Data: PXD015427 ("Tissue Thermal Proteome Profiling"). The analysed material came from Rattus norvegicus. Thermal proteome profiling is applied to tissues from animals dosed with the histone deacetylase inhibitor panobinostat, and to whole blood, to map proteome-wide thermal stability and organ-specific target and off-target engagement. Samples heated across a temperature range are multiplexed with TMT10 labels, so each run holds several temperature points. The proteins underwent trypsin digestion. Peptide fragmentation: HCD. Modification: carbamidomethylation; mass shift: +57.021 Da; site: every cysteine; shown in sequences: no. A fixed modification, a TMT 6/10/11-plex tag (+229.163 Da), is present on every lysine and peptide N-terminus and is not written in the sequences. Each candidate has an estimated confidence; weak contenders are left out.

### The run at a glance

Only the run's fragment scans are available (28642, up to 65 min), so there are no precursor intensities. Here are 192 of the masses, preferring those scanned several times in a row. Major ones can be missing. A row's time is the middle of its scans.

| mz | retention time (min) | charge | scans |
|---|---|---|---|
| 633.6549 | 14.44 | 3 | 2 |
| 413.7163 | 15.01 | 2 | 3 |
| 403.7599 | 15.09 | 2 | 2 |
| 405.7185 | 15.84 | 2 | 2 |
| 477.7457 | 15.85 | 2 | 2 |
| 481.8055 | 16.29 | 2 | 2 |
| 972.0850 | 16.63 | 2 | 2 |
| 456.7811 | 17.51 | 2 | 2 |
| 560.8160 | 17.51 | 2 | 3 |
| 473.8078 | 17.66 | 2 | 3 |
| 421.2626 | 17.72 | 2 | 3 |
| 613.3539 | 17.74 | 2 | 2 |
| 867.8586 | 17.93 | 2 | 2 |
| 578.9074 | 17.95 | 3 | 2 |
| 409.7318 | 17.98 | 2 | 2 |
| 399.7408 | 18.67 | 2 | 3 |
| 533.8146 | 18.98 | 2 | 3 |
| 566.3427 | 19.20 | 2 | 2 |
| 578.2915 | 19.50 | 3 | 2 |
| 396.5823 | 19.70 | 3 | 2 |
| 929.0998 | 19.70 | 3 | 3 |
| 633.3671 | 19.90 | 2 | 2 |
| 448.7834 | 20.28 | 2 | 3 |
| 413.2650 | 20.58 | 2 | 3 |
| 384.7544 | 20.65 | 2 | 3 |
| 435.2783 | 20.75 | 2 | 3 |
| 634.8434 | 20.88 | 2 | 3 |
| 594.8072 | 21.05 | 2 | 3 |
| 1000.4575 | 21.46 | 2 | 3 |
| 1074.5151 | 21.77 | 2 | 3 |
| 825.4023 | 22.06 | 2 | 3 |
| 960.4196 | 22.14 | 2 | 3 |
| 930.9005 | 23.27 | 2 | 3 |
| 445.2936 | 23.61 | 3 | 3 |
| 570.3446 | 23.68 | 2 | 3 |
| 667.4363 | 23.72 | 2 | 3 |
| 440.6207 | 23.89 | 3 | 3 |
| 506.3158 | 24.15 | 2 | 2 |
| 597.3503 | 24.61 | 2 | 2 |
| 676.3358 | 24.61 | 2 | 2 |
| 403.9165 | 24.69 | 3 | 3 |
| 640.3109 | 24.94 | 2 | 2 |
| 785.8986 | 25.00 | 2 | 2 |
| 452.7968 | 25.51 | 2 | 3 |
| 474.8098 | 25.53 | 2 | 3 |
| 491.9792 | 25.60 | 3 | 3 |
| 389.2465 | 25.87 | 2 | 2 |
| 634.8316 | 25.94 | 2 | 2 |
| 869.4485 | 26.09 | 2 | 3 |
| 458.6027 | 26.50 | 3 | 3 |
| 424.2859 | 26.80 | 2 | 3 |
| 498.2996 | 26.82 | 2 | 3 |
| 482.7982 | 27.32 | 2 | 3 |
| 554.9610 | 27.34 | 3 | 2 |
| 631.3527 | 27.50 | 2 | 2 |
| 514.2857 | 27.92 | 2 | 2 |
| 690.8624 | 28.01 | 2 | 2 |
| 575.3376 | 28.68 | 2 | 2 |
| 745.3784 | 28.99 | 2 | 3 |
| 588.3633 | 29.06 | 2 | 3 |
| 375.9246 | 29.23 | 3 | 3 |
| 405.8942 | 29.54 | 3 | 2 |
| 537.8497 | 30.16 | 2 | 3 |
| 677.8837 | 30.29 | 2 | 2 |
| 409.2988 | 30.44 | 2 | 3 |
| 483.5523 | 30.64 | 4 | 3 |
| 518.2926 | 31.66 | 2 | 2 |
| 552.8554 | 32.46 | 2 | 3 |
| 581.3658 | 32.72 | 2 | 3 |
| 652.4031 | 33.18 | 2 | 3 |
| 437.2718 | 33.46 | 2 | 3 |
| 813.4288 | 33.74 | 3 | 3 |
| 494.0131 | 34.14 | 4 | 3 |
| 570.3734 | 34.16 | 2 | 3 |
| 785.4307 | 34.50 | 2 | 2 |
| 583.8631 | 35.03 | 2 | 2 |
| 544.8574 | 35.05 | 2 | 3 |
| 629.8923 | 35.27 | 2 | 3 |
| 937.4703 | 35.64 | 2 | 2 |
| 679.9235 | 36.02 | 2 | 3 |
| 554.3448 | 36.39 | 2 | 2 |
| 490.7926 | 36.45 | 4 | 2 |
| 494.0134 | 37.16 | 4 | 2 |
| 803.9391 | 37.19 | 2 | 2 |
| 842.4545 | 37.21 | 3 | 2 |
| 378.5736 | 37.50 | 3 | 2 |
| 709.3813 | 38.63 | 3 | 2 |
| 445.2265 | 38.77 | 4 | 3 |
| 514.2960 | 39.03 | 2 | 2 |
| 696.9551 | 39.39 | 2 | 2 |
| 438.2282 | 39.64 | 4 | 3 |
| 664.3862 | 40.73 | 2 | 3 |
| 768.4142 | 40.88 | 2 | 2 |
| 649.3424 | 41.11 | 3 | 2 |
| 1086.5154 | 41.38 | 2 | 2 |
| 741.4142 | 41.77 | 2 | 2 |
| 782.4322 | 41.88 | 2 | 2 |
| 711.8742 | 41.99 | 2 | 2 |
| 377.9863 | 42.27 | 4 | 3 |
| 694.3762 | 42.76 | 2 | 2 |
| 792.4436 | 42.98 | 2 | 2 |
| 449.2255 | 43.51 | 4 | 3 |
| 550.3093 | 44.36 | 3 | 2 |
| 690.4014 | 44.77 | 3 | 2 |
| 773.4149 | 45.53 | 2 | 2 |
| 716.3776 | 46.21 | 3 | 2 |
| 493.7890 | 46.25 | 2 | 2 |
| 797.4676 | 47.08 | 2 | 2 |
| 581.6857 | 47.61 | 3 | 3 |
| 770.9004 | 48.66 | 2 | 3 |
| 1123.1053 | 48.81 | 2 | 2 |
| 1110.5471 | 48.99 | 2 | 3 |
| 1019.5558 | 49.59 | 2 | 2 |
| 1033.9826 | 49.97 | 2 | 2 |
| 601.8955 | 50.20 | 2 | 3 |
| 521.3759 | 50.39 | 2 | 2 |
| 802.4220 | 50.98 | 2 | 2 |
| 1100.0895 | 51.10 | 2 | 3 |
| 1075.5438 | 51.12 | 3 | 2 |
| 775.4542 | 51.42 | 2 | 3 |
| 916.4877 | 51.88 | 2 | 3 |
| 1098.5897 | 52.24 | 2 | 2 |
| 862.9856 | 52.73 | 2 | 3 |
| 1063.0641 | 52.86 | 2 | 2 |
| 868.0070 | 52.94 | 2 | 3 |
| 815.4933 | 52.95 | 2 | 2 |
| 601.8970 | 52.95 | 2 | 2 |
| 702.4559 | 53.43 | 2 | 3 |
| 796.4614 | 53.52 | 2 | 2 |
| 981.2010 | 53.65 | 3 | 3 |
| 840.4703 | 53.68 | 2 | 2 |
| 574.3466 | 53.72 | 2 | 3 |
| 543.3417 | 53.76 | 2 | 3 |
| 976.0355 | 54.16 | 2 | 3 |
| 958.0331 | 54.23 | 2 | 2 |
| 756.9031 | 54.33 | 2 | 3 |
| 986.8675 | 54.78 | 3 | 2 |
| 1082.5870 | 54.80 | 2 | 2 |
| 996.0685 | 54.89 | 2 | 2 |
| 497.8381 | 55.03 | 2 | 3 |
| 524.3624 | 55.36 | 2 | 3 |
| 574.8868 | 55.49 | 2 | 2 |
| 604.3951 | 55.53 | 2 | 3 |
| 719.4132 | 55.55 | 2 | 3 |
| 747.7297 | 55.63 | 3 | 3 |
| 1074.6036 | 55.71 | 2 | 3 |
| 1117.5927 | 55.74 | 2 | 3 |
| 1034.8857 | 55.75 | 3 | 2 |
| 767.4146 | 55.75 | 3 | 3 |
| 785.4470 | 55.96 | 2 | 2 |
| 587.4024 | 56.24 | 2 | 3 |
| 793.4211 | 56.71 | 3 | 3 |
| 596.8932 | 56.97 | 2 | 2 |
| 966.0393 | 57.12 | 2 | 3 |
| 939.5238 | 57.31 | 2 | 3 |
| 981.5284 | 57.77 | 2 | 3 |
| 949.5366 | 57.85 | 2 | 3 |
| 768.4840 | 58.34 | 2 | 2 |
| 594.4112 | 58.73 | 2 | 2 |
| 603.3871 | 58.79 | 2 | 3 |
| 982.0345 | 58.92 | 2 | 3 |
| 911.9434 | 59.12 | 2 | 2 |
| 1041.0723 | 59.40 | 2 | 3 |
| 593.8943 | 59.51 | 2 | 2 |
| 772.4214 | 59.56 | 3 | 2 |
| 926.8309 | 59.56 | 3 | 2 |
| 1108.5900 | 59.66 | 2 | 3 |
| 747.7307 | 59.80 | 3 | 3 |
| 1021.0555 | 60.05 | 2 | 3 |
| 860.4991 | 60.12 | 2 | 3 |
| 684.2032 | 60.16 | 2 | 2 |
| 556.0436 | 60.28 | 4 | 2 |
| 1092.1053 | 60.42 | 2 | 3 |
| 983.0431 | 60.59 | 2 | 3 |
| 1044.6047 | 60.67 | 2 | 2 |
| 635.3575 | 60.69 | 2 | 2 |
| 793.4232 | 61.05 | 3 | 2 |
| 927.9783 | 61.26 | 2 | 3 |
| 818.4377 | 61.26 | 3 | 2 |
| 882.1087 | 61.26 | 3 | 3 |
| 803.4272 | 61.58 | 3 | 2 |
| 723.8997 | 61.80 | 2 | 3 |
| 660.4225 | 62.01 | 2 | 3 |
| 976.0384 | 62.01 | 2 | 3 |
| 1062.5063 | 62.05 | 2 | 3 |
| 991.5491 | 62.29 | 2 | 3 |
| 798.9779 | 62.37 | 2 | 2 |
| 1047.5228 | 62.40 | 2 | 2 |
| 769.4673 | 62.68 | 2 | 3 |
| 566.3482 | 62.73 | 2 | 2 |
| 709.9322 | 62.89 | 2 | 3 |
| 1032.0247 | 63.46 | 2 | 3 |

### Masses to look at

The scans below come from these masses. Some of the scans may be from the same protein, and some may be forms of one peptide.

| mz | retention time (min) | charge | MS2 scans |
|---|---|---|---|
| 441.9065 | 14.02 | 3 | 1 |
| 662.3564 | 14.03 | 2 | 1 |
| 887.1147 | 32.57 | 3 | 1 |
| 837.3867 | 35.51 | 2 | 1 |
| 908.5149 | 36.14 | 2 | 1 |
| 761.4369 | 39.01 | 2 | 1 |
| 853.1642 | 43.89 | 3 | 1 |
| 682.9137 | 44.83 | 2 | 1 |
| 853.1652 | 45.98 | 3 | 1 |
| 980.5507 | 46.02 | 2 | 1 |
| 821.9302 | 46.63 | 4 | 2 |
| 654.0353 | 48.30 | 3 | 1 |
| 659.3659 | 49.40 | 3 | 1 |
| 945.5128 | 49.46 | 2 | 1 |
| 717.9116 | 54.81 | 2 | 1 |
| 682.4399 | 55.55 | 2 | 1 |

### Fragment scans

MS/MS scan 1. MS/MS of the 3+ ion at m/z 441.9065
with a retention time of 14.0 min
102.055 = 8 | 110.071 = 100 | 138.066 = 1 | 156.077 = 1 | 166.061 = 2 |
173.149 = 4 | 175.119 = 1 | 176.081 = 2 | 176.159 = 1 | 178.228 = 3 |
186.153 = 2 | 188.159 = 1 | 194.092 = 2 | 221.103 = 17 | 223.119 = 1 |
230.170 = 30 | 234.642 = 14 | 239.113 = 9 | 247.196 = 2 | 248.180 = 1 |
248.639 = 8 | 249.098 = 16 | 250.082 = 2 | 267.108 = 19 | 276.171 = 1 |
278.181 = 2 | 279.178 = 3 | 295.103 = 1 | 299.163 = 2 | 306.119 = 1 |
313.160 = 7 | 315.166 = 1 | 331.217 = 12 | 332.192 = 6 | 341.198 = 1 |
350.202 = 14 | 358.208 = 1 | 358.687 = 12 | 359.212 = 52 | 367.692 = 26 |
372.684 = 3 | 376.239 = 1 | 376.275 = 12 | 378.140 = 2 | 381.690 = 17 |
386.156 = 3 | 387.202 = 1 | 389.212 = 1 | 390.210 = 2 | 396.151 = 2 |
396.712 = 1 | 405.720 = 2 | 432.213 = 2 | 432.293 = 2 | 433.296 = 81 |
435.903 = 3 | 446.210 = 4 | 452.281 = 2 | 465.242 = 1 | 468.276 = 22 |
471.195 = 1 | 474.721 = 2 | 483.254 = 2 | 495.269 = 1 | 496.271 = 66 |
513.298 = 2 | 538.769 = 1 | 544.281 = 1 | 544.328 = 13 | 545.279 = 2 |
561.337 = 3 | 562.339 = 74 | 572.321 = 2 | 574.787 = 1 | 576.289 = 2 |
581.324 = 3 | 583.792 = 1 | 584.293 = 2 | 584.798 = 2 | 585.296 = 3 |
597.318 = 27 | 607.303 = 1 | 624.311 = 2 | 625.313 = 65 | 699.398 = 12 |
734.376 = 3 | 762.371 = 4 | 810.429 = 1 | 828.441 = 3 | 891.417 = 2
Sequences that fit: {"EHEHEGK": "confident"}
From: SNW domain-containing protein 1 (Snw1, D4A8G7)
Identified fragments: 110.071 (imm. H) | 433.296 (y2) | 562.339 (y3) | 496.271 (b2) | 625.313 (b3) | 359.212 (b1) | 230.170 (intact tag) | 597.318 (a3) | 468.276 (a2) | 267.108 (internal HE) | 381.690 (b4 2+) | 249.098 (internal HE-H2O) | 350.202 (y4 2+) | 544.328 (y3-H2O) | 331.217 (a1) | 376.275 (y1) | 699.398 (y4) | 239.113 (internal HE-CO) | 102.055 (imm. E) | 248.639 (b2 2+) | 313.160 (b3 2+) | 446.210 (b5 2+) | 762.371 (b4) | 372.684 (b4-H2O 2+) | 435.903 (precursor-H2O 3+) | 734.376 (a4) | 828.441 (y5) | 483.254 (y6 2+) | 474.721 (b6 2+) | 396.151 (internal EHE) | 405.720 (y5-H2O 2+) | 891.417 (b5) | 378.140 (internal EHE-H2O) | 810.429 (y5-H2O) | 607.303 (b3-H2O) | 341.198 (y4-H2O 2+)

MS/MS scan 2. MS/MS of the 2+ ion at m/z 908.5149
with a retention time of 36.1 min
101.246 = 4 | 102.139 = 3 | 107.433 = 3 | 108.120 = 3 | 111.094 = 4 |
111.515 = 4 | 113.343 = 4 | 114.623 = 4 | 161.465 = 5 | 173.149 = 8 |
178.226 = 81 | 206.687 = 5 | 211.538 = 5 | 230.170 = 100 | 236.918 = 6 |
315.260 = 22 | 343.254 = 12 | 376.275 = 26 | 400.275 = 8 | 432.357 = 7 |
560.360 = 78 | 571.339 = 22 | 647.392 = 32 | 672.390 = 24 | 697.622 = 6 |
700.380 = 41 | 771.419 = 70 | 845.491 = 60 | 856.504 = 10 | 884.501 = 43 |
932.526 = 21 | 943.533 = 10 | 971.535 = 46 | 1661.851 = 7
Sequences that fit: {"LGGNEALSPTSPSK": "confident"}
From: Proline and serine rich 2 (Proser2, M0RAK0)
Identified fragments: 230.170 (intact tag) | 560.360 (y3) | 771.419 (b6) | 845.491 (y6) | 971.535 (b8) | 884.501 (b7) | 700.380 (b5) | 647.392 (y4) | 376.275 (y1) | 672.390 (a5) | 315.260 (a1) | 571.339 (b4) | 932.526 (y7) | 343.254 (b1) | 856.504 (a7) | 400.275 (b2)

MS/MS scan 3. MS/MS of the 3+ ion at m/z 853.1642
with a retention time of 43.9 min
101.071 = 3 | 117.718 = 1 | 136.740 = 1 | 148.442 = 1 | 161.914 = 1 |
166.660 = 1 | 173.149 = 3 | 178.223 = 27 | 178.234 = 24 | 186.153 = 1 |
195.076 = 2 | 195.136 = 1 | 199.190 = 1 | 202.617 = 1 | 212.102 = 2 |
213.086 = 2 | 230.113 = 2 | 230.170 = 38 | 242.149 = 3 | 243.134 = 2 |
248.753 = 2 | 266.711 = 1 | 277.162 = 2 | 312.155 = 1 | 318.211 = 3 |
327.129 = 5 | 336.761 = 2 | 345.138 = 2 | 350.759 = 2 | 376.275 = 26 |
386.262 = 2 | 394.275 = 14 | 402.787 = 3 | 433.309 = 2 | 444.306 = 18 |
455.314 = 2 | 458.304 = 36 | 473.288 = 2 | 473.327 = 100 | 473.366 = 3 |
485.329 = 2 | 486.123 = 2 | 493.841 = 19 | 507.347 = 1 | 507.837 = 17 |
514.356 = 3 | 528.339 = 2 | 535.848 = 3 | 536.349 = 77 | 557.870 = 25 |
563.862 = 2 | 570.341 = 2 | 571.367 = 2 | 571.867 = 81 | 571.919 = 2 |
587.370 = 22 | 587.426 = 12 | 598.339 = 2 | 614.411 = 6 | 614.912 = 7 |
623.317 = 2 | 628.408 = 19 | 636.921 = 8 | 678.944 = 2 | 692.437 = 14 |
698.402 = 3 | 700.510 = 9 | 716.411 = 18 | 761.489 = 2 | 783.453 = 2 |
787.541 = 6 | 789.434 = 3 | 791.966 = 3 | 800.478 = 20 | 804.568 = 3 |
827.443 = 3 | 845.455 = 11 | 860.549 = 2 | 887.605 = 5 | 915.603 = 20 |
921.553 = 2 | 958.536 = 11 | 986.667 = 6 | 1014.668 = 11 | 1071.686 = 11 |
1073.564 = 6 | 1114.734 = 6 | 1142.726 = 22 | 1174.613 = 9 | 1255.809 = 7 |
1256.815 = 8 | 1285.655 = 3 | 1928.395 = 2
Sequences that fit: {"KLSQVGAIQTDLEENPK": "confident"}
From: Phosducin-like 2 (Pdcl2, F1M610)
Identified fragments: 473.327 (y2) | 571.867 (b7 2+) | 536.349 (b6 2+) | 230.170 (intact tag) | 458.304 (b4 2+) | 376.275 (y1) | 1142.726 (b7) | 587.370 (y3) | 915.603 (b4) | 800.478 (b11 2+) | 628.408 (b8 2+) | 716.411 (y4) | 507.837 (b5 2+) | 692.437 (b9 2+) | 394.275 (b3 2+) | 587.426 (b1) | 845.455 (y5) | 1014.668 (b5) | 958.536 (y6) | 1071.686 (b6) | 700.510 (b2) | 1174.613 (y8) | 1256.815 (b8 13C) | 1255.809 (b8) | 1114.734 (a7) | 1073.564 (y7) | 787.541 (b3) | 986.667 (a5) | 887.605 (a4) | 327.129 (internal QTD-H2O) | 791.966 (b11-NH3 2+) | 101.071 (imm. Q) | 827.443 (y5-H2O) | 698.402 (y4-H2O) | 1285.655 (y9-NH3) | 242.149 (internal IQ) | 570.341 (y3-NH3) | 345.138 (internal QTD) | 212.102 (internal NP) | 350.759 (b2 2+) | 455.314 (y2-H2O) | 243.134 (internal LE) | 230.113 (internal QT)

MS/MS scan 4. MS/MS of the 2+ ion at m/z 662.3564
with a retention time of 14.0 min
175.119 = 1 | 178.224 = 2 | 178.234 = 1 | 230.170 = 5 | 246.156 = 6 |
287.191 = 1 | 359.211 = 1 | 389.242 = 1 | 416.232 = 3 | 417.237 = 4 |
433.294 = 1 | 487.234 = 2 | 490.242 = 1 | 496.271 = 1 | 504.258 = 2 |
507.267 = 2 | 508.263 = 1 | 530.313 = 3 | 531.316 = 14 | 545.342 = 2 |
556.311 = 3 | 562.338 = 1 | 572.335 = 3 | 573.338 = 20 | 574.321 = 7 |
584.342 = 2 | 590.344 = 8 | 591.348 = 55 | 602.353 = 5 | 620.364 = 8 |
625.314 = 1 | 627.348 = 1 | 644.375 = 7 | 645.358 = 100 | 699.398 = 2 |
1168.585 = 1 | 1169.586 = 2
The same neutral mass as scan 1, at another charge and at about the same time. Recurring here: scan 1's b1, b2, b3, y2, y3 and y4.
Sequences that fit: {"EHEHEGK": "fairly confident"}
From: SNW domain-containing protein 1 (Snw1, D4A8G7)
Identified fragments: 230.170 (intact tag) | 699.398 (y4) | 433.294 (y2) | 496.271 (b2) | 625.314 (b3) | 562.338 (y3) | 359.211 (b1)

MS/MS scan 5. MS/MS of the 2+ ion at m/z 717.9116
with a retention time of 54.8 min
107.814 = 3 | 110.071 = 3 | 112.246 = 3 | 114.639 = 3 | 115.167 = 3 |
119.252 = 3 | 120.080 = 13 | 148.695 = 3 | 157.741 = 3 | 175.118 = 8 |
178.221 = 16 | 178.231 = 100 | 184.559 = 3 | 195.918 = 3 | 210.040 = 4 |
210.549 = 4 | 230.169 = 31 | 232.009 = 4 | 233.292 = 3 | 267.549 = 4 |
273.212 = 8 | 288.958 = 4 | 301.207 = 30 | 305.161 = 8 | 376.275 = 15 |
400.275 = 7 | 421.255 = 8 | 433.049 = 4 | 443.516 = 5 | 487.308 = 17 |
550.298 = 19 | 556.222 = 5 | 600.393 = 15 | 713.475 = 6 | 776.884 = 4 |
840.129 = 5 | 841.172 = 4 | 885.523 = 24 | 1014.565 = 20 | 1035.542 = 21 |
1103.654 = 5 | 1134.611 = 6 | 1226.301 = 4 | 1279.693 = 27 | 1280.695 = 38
Sequences that fit: {"AVSILGDEVFR": "confident"}
From: Vacuolar protein sorting 13 homolog C (Vps13c, A0A8I5ZMR7)
Identified fragments: 230.169 (intact tag) | 301.207 (b1) | 885.523 (b7) | 1035.542 (y9) | 1014.565 (b8) | 550.298 (y4) | 487.308 (b3) | 600.393 (b4) | 120.080 (imm. F) | 305.161 (y2-NH3) | 175.118 (y1) | 273.212 (a1) | 421.255 (y3) | 400.275 (b2) | 1134.611 (y10) | 713.475 (b5)

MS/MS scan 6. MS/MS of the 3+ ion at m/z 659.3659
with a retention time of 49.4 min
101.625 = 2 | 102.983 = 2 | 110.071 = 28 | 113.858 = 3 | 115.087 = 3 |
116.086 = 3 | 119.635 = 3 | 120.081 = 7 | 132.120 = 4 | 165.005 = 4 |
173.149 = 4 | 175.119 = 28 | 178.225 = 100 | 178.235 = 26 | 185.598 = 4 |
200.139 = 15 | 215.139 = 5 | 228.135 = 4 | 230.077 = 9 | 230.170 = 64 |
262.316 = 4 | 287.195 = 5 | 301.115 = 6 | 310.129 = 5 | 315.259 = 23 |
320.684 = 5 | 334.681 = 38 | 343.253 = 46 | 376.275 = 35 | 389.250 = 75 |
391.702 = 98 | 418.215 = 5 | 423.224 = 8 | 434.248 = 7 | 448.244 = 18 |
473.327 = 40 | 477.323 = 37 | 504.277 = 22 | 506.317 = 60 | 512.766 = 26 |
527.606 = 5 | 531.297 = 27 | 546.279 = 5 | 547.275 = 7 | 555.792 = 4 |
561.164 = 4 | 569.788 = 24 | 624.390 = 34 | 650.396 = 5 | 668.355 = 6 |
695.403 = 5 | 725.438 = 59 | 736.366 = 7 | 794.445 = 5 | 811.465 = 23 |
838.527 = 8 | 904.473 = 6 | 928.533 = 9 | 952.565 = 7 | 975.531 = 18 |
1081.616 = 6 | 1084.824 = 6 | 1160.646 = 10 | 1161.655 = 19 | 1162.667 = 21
Sequences that fit: no peptide assigned

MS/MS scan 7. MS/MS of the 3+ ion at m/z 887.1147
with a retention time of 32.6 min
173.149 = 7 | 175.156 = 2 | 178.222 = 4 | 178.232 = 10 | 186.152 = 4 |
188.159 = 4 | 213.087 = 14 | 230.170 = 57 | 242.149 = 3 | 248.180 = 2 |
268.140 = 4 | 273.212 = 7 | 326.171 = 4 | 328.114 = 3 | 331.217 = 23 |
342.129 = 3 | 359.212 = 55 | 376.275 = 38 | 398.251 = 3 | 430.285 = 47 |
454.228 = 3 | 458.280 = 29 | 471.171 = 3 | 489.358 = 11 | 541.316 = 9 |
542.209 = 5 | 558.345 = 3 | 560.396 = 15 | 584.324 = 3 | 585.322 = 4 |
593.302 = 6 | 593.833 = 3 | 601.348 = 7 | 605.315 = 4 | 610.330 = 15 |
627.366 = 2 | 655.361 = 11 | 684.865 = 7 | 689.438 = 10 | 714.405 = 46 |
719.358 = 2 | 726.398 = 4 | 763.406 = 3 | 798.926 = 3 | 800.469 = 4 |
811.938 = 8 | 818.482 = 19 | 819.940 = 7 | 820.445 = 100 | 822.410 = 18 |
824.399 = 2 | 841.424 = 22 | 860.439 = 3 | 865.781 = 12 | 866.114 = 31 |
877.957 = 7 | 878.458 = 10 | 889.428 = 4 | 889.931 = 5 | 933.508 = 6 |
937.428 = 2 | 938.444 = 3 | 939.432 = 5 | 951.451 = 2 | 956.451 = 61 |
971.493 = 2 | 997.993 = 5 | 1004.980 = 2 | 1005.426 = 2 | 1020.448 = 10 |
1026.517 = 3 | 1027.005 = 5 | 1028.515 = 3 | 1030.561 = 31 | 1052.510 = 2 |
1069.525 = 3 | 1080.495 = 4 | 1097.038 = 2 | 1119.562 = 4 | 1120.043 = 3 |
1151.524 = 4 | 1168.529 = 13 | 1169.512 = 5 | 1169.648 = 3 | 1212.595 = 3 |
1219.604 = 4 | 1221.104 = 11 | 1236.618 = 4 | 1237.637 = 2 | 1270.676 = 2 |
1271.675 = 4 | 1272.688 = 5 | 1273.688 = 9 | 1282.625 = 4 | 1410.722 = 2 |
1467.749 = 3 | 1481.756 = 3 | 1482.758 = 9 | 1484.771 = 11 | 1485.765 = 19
Sequences that fit: {"EVM(+15.99)NADDPDLQRPDEEAIK": "confident"}
From: SNW domain-containing protein 1 (Snw1, D4A8G7)
Identified fragments: 820.445 (y12 2+) | 956.451 (b7-CH4SO) | 230.170 (intact tag) | 359.212 (b1) | 430.285 (a2) | 714.405 (y10 2+) | 376.275 (y1) | 866.114 (precursor-CH4SO 3+ 13C) | 1030.561 (y7) | 458.280 (b2) | 331.217 (a1) | 841.424 (b6-CH4SO) | 818.482 (y5) | 610.330 (internal PDLQR) | 560.396 (y3) | 213.087 (internal DP) | 1168.529 (b9-CH4SO) | 865.781 (precursor-CH4SO 3+) | 489.358 (y2) | 655.361 (b4-CH4SO) | 1020.448 (b7) | 878.458 (y13 2+ 13C) | 689.438 (y4) | 541.316 (b3-CH4SO) | 811.938 (y12-NH3 2+) | 877.957 (y13 2+) | 933.508 (y6) | 542.209 (internal PDEEA) | 585.322 (y8-NH3 2+) | 800.469 (y5-H2O) | 726.398 (b5-CH4SO) | 605.315 (b3) | 326.171 (internal PDL) | 398.251 (internal LQR) | 342.129 (internal PDE) | 454.228 (internal PDLQ) | 471.171 (internal PDEE) | 763.406 (y11-NH3 2+) | 328.114 (internal DDP) | 242.149 (internal LQ) | 593.833 (y8 2+) | 719.358 (b4)

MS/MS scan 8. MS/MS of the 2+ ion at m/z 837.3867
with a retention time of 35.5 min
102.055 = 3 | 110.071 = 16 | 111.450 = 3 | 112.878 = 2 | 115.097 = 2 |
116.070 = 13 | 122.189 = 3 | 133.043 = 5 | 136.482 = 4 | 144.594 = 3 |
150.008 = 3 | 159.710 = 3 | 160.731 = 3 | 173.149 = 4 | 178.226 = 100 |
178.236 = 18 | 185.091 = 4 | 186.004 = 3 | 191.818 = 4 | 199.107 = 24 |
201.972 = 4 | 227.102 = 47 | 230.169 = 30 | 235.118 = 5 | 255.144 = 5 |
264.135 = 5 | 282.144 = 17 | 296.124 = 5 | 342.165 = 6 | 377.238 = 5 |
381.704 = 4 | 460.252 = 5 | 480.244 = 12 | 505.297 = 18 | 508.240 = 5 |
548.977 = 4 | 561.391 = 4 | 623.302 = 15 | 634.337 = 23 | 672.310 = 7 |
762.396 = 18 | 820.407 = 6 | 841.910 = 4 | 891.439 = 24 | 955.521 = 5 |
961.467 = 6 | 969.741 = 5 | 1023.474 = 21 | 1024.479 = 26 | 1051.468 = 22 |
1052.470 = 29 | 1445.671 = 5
Sequences that fit: {"FQEQECPPSPEP": "confident"}
From: RCG40097 (Rras2, F7ESH4)
Identified fragments: 227.102 (y2-H2O) | 230.169 (intact tag) | 1052.470 (b6 13C) | 1024.479 (a6 13C) | 891.439 (b5) | 634.337 (b3) | 1051.468 (b6) | 1023.474 (a6) | 762.396 (b4) | 505.297 (b2) | 282.144 (internal PPS) | 623.302 (y6) | 116.070 (y1) | 342.165 (y3) | 264.135 (internal PPS-H2O) | 377.238 (b1) | 508.240 (y5-H2O) | 133.043 (imm. C(cam)) | 102.055 (imm. E)

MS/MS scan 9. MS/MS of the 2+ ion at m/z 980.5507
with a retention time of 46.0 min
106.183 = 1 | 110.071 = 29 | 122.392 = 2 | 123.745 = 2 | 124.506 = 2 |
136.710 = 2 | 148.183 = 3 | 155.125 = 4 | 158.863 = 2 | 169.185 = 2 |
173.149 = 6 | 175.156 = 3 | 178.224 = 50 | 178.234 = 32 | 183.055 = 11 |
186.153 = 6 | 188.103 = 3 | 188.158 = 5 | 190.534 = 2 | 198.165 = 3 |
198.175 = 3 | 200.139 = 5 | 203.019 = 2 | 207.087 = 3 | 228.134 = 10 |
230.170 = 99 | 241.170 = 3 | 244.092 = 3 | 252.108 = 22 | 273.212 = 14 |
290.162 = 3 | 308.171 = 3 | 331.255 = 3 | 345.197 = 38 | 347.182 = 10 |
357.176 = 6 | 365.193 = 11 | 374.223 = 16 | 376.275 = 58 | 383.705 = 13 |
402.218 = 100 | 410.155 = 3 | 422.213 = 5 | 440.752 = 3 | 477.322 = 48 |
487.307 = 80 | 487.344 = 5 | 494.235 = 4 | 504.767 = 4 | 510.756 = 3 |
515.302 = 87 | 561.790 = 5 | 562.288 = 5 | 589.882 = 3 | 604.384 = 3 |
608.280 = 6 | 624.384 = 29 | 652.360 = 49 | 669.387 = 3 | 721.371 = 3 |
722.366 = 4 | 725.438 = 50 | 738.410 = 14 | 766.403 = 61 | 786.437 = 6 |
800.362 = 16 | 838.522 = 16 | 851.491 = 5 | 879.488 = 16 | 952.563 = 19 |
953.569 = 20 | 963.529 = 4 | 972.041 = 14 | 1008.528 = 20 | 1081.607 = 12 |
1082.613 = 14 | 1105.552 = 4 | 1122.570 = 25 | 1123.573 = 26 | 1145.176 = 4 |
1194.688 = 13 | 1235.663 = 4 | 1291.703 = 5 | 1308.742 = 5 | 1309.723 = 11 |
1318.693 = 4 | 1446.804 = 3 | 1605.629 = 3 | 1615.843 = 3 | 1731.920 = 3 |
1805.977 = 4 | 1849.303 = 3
Sequences that fit: {"DGIHNLENITFTK": "confident"}
From: Proteasome subunit beta type-2 (Psmb2, P40307)
Identified fragments: 402.218 (b2) | 230.170 (intact tag) | 515.302 (b3) | 487.307 (a3) | 766.403 (b5) | 376.275 (y1) | 725.438 (y4) | 652.360 (b4) | 477.322 (y2) | 345.197 (b1) | 110.071 (imm. H) | 624.384 (y3) | 1123.573 (b8 13C) | 1122.570 (b8) | 252.108 (internal HN) | 1008.528 (b7) | 953.569 (y6 13C) | 952.563 (y6) | 879.488 (b6) | 838.522 (y5) | 374.223 (a2) | 738.410 (a5) | 1082.613 (y7 13C) | 972.041 (precursor-NH3 2+) | 1194.688 (y8) | 1081.607 (y7) | 365.193 (internal IHN) | 228.134 (internal NL) | 357.176 (internal NLE) | 422.213 (internal GIHN) | 851.491 (a6) | 200.139 (internal NL-CO) | 562.288 (b8 2+ 13C) | 1291.703 (y9-NH3) | 561.790 (b8 2+) | 1308.742 (y9) | 494.235 (internal HNLE) | 1105.552 (b8-NH3) | 1318.693 (b10-H2O) | 504.767 (b7 2+) | 1235.663 (b9) | 244.092 (internal EN) | 308.171 (internal GIH)

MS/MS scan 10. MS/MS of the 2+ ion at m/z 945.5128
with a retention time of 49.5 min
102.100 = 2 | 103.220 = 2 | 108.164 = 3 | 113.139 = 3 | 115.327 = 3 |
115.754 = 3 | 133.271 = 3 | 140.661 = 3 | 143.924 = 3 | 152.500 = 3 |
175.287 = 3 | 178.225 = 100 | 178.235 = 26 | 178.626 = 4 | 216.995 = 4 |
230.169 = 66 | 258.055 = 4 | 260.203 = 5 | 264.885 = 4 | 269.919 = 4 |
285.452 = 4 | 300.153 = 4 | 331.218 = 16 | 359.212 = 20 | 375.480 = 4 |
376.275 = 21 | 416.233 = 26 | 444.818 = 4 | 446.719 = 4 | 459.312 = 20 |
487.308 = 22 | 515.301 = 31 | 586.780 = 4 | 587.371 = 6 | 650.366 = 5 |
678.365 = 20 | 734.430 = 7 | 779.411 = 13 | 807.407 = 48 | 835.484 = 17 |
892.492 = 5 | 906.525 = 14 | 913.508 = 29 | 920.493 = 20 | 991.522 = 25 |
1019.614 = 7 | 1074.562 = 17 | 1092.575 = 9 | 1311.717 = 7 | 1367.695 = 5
Sequences that fit: {"EGVYELATFQM(+15.99)K": "fairly confident"}
From: Nipsnap homolog 3A (C. elegans) (Nipsnap3b, A0A8I6G695)
Identified fragments: 230.169 (intact tag) | 807.407 (b5) | 515.301 (b3) | 913.508 (precursor-CH4SO 2+) | 416.233 (b2) | 991.522 (b7) | 487.308 (a3) | 376.275 (y1) | 359.212 (b1) | 678.365 (b4) | 920.493 (b6) | 459.312 (y2-CH4SO) | 835.484 (y5-CH4SO) | 1074.562 (b8-H2O) | 331.218 (a1) | 906.525 (y6-CH4SO) | 779.411 (a5) | 1092.575 (b8) | 1311.717 (y9-CH4SO) | 587.371 (y3-CH4SO) | 892.492 (a6) | 1367.695 (b10) | 650.366 (a4)

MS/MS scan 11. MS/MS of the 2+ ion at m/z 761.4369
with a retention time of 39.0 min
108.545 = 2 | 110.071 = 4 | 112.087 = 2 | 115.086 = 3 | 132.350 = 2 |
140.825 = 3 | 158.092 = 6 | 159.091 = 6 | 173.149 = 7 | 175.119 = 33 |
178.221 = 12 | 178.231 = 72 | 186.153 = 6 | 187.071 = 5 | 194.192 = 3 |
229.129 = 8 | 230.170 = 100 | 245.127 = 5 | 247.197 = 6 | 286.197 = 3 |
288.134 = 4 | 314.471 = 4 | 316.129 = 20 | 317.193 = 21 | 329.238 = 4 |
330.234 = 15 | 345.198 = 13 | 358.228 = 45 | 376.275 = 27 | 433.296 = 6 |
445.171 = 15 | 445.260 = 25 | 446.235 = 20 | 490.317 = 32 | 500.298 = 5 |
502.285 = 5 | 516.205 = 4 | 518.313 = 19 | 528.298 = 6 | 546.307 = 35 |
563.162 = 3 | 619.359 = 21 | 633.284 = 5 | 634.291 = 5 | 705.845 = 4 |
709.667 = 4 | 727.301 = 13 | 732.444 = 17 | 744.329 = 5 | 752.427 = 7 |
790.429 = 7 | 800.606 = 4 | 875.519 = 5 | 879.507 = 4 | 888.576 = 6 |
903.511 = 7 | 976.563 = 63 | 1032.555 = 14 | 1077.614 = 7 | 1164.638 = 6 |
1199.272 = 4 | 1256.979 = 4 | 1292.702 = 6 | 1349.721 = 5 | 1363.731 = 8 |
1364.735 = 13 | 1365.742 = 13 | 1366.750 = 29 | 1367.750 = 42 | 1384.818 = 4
Sequences that fit: {"QSTPFLEGGK": "confident"}
From: Proline and serine rich 2 (Proser2, M0RAK0)
Identified fragments: 230.170 (intact tag) | 976.563 (y7) | 358.228 (b1) | 546.307 (b3) | 490.317 (y3) | 376.275 (y1) | 445.260 (b2) | 619.359 (y4) | 518.313 (a3) | 732.444 (y5) | 330.234 (a1) | 1032.555 (b7) | 903.511 (b6) | 1077.614 (y8) | 790.429 (b5) | 752.427 (precursor-H2O 2+) | 528.298 (b3-H2O) | 1164.638 (y9) | 433.296 (y2) | 875.519 (a6) | 879.507 (y6)

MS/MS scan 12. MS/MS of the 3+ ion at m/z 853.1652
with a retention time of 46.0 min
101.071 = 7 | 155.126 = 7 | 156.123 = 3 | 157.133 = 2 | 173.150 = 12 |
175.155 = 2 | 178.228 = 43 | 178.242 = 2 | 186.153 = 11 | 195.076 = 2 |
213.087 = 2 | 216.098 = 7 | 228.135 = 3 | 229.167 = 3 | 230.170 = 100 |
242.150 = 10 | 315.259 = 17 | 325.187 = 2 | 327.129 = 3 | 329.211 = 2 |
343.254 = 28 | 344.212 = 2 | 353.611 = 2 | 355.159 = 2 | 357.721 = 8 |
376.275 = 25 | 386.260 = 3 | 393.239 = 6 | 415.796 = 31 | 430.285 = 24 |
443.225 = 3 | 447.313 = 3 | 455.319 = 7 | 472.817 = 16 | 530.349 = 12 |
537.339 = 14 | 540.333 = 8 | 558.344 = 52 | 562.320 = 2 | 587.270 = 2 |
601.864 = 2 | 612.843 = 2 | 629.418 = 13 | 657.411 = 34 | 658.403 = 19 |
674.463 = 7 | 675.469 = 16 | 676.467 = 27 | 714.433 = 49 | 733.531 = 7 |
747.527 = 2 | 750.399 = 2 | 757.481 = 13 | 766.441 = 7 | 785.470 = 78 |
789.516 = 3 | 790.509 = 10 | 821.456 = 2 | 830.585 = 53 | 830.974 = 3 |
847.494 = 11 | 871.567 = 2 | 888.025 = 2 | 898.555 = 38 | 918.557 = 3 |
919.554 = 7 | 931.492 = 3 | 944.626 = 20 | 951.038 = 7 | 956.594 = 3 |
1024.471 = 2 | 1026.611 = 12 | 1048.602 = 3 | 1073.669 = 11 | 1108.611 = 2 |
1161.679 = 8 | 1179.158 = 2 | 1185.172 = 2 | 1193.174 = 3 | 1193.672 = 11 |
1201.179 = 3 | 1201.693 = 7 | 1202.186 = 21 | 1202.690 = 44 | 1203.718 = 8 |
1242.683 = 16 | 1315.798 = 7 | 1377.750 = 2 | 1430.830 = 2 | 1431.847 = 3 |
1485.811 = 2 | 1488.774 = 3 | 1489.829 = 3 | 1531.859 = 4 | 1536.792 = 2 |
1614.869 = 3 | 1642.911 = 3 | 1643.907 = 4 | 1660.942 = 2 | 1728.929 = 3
Sequences that fit: {"LSQVGAIQTDLEENPKK": "confident"}
From: Phosducin-like 2 (Pdcl2, F1M610)
Identified fragments: 230.170 (intact tag) | 785.470 (b6) | 830.585 (y3) | 558.344 (b3) | 714.433 (b5) | 898.555 (b7) | 657.411 (b4) | 415.796 (y3 2+) | 343.254 (b1) | 376.275 (y1) | 430.285 (b2) | 944.626 (y4) | 658.403 (y7 2+) | 315.259 (a1) | 1242.683 (b10) | 472.817 (y4 2+) | 537.339 (y5 2+) | 629.418 (a4) | 530.349 (a3) | 1026.611 (b8) | 847.494 (precursor-NH3 3+) | 1073.669 (y5) | 242.150 (internal IQ) | 540.333 (b3-H2O) | 455.319 (internal PK) | 101.071 (imm. Q) | 766.441 (y9 2+) | 1315.798 (y7) | 733.531 (y2) | 216.098 (internal SQ) | 951.038 (y13 2+) | 1531.859 (y9) | 1643.907 (y10-NH3 13C) | 1642.911 (y10-NH3) | 228.135 (internal QV) | 601.864 (y6 2+) | 821.456 (y10-H2O 2+) | 1430.830 (y8)

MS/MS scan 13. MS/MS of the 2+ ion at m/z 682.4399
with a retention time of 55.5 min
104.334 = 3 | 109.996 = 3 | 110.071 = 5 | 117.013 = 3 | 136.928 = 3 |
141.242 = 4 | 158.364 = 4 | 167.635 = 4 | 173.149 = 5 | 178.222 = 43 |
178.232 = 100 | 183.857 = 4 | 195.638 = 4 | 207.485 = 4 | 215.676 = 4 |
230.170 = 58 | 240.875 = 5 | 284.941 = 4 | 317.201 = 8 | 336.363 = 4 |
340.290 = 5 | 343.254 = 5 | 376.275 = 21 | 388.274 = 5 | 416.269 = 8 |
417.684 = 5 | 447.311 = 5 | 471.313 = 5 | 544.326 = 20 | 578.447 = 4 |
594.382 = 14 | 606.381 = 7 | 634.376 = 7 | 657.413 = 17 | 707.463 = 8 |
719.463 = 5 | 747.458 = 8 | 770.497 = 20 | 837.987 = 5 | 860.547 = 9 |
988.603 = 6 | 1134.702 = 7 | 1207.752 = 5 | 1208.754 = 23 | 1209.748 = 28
Sequences that fit: {"SVQLLFAK": "confident"}
From: Vacuolar protein sorting 13 homolog C (Vps13c, A0A8I5ZMR7)
Identified fragments: 230.170 (intact tag) | 376.275 (y1) | 770.497 (b5) | 544.326 (b3) | 657.413 (b4) | 594.382 (y3) | 707.463 (y4) | 317.201 (b1) | 416.269 (b2) | 988.603 (b7) | 388.274 (a2) | 447.311 (y2)

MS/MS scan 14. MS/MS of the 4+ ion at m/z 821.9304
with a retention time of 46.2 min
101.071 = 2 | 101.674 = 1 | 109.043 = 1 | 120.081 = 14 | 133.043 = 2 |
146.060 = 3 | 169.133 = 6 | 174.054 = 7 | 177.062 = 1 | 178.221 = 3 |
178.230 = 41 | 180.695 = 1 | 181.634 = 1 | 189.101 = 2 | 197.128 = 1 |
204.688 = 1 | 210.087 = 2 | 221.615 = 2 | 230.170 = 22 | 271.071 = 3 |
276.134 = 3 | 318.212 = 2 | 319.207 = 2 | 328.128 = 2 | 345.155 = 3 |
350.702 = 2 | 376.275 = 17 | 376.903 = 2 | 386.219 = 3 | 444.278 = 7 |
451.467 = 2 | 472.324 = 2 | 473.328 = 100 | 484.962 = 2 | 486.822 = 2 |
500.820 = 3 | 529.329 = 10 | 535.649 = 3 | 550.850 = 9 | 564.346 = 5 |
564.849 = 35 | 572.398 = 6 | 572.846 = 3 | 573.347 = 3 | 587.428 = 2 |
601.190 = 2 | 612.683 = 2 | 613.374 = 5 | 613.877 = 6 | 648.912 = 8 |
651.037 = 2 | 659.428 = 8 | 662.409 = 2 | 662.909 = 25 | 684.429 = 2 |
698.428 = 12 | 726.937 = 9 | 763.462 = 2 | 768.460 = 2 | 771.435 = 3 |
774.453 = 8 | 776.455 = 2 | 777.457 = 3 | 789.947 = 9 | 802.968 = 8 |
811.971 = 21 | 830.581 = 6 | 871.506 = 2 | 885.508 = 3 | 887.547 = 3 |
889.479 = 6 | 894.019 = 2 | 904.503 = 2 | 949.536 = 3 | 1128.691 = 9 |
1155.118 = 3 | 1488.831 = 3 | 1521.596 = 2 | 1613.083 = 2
Sequences that fit: no confident match

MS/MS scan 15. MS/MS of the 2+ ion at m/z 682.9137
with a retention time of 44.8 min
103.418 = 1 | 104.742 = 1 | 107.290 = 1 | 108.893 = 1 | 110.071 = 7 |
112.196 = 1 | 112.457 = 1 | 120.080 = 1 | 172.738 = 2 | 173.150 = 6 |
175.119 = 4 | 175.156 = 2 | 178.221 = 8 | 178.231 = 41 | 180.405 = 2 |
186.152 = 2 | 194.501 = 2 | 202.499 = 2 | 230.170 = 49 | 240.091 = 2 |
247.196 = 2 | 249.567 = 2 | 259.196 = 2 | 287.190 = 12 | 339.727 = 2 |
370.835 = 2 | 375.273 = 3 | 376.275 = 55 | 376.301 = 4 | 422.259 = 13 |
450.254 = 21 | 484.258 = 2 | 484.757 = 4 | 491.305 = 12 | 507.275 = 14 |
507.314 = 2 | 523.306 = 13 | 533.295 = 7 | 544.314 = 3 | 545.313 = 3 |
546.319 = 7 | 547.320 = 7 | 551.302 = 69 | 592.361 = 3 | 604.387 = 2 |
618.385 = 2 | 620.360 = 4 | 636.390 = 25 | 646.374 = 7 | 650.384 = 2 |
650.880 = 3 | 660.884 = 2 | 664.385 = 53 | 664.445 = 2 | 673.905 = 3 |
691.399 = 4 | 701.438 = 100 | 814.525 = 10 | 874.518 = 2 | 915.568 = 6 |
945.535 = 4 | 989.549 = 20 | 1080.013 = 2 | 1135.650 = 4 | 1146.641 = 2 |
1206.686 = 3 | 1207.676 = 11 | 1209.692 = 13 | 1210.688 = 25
Sequences that fit: {"GYTIPLDK": "confident"}
From: SNW domain-containing protein 1 (Snw1, D4A8G7)
Identified fragments: 701.438 (y4) | 551.302 (b3) | 376.275 (y1) | 664.385 (b4) | 230.170 (intact tag) | 636.390 (a4) | 450.254 (b2) | 989.549 (b7) | 422.259 (a2) | 523.306 (a3) | 287.190 (b1) | 491.305 (y2) | 814.525 (y5) | 646.374 (b4-H2O) | 533.295 (b3-H2O) | 915.568 (y6) | 673.905 (precursor-H2O 2+) | 604.387 (y3) | 874.518 (b6) | 259.196 (a1)

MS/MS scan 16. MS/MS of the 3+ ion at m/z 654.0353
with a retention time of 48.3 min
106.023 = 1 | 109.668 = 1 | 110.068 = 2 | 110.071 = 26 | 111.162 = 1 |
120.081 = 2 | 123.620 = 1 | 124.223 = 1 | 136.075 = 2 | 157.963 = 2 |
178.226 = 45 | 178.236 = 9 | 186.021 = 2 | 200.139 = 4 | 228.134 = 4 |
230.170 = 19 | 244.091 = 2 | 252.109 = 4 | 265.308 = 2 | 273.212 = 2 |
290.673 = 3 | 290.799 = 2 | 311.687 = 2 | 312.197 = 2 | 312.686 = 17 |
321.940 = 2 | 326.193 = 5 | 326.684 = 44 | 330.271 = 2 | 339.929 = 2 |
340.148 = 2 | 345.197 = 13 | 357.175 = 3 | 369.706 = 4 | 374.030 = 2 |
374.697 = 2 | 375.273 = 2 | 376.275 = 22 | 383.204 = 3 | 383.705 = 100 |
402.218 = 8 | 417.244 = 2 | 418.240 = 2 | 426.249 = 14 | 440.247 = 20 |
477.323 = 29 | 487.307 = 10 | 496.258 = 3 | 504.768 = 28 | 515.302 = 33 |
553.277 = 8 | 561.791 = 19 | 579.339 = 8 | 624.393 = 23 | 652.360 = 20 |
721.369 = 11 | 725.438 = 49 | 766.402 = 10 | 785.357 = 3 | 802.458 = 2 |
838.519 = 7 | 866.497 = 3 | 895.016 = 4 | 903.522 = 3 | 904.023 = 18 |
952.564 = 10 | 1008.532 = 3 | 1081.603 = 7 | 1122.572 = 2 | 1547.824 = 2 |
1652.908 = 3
Same neutral mass as scan 9, at another charge, but 2 min later. Recurring here: scan 9's b8 2+, y1, y2, y3, y4, y5, y6 and y7.
Sequences that fit: {"DGIHNLENITFTK": "confident"}
From: Proteasome subunit beta type-2 (Psmb2, P40307)
Identified fragments: 383.705 (b5 2+) | 725.438 (y4) | 326.684 (b4 2+) | 515.302 (b3) | 477.323 (y2) | 504.768 (b7 2+) | 110.071 (imm. H) | 624.393 (y3) | 376.275 (y1) | 652.360 (b4) | 440.247 (b6 2+) | 230.170 (intact tag) | 561.791 (b8 2+) | 345.197 (b1) | 487.307 (a3) | 952.564 (y6) | 766.402 (b5) | 553.277 (b8-NH3 2+) | 402.218 (b2) | 838.519 (y5) | 1081.603 (y7) | 228.134 (internal NL) | 252.109 (internal HN) | 200.139 (internal NL-CO) | 496.258 (b7-NH3 2+) | 1008.532 (b7) | 357.175 (internal NLE) | 1122.572 (b8) | 374.697 (b5-H2O 2+) | 120.081 (imm. F) | 244.091 (internal EN)

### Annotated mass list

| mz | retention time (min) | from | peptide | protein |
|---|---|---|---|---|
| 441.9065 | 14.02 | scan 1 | EHEHEGK | Snw1 |
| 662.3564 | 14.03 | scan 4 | EHEHEGK | Snw1 |
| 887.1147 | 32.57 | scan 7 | EVM(+15.99)NADDPDLQRPDEEAIK | Snw1 |
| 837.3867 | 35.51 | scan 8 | FQEQECPPSPEP | Rras2 |
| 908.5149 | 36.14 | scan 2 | LGGNEALSPTSPSK | Proser2 |
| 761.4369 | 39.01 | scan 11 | QSTPFLEGGK | Proser2 |
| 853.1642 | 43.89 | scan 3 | KLSQVGAIQTDLEENPK | Pdcl2 |
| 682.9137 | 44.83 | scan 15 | GYTIPLDK | Snw1 |
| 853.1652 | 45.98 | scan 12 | LSQVGAIQTDLEENPKK | Pdcl2 |
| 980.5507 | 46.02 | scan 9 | DGIHNLENITFTK | Psmb2 |
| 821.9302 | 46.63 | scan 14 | unlabelled | - |
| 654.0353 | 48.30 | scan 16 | DGIHNLENITFTK | Psmb2 |
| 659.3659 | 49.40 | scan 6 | unlabelled | - |
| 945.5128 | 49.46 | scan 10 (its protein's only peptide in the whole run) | EGVYELATFQM(+15.99)K | Nipsnap3b (rests on one peptide) |
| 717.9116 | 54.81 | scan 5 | AVSILGDEVFR | Vps13c |
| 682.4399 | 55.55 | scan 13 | SVQLLFAK | Vps13c |

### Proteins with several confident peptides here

- Scans 1, 4, 7 and 15: 3 peptides of SNW domain-containing protein 1 (Snw1, D4A8G7). These scans cover residues 181-199, 317-324 and 583-589 of its 594 residues.
- Scans 2 and 11: 2 peptides of Proline and serine rich 2 (Proser2, M0RAK0). These scans cover residues 138-147 and 213-226 of its 471 residues.
- Scans 3 and 12: 2 peptides of Phosducin-like 2 (Pdcl2, F1M610). These scans cover residues 211-228 of its 256 residues.
- Scans 5 and 13: 2 peptides of Vacuolar protein sorting 13 homolog C (Vps13c, A0A8I5ZMR7). These scans cover residues 731-738 and 1635-1645 of its 3718 residues.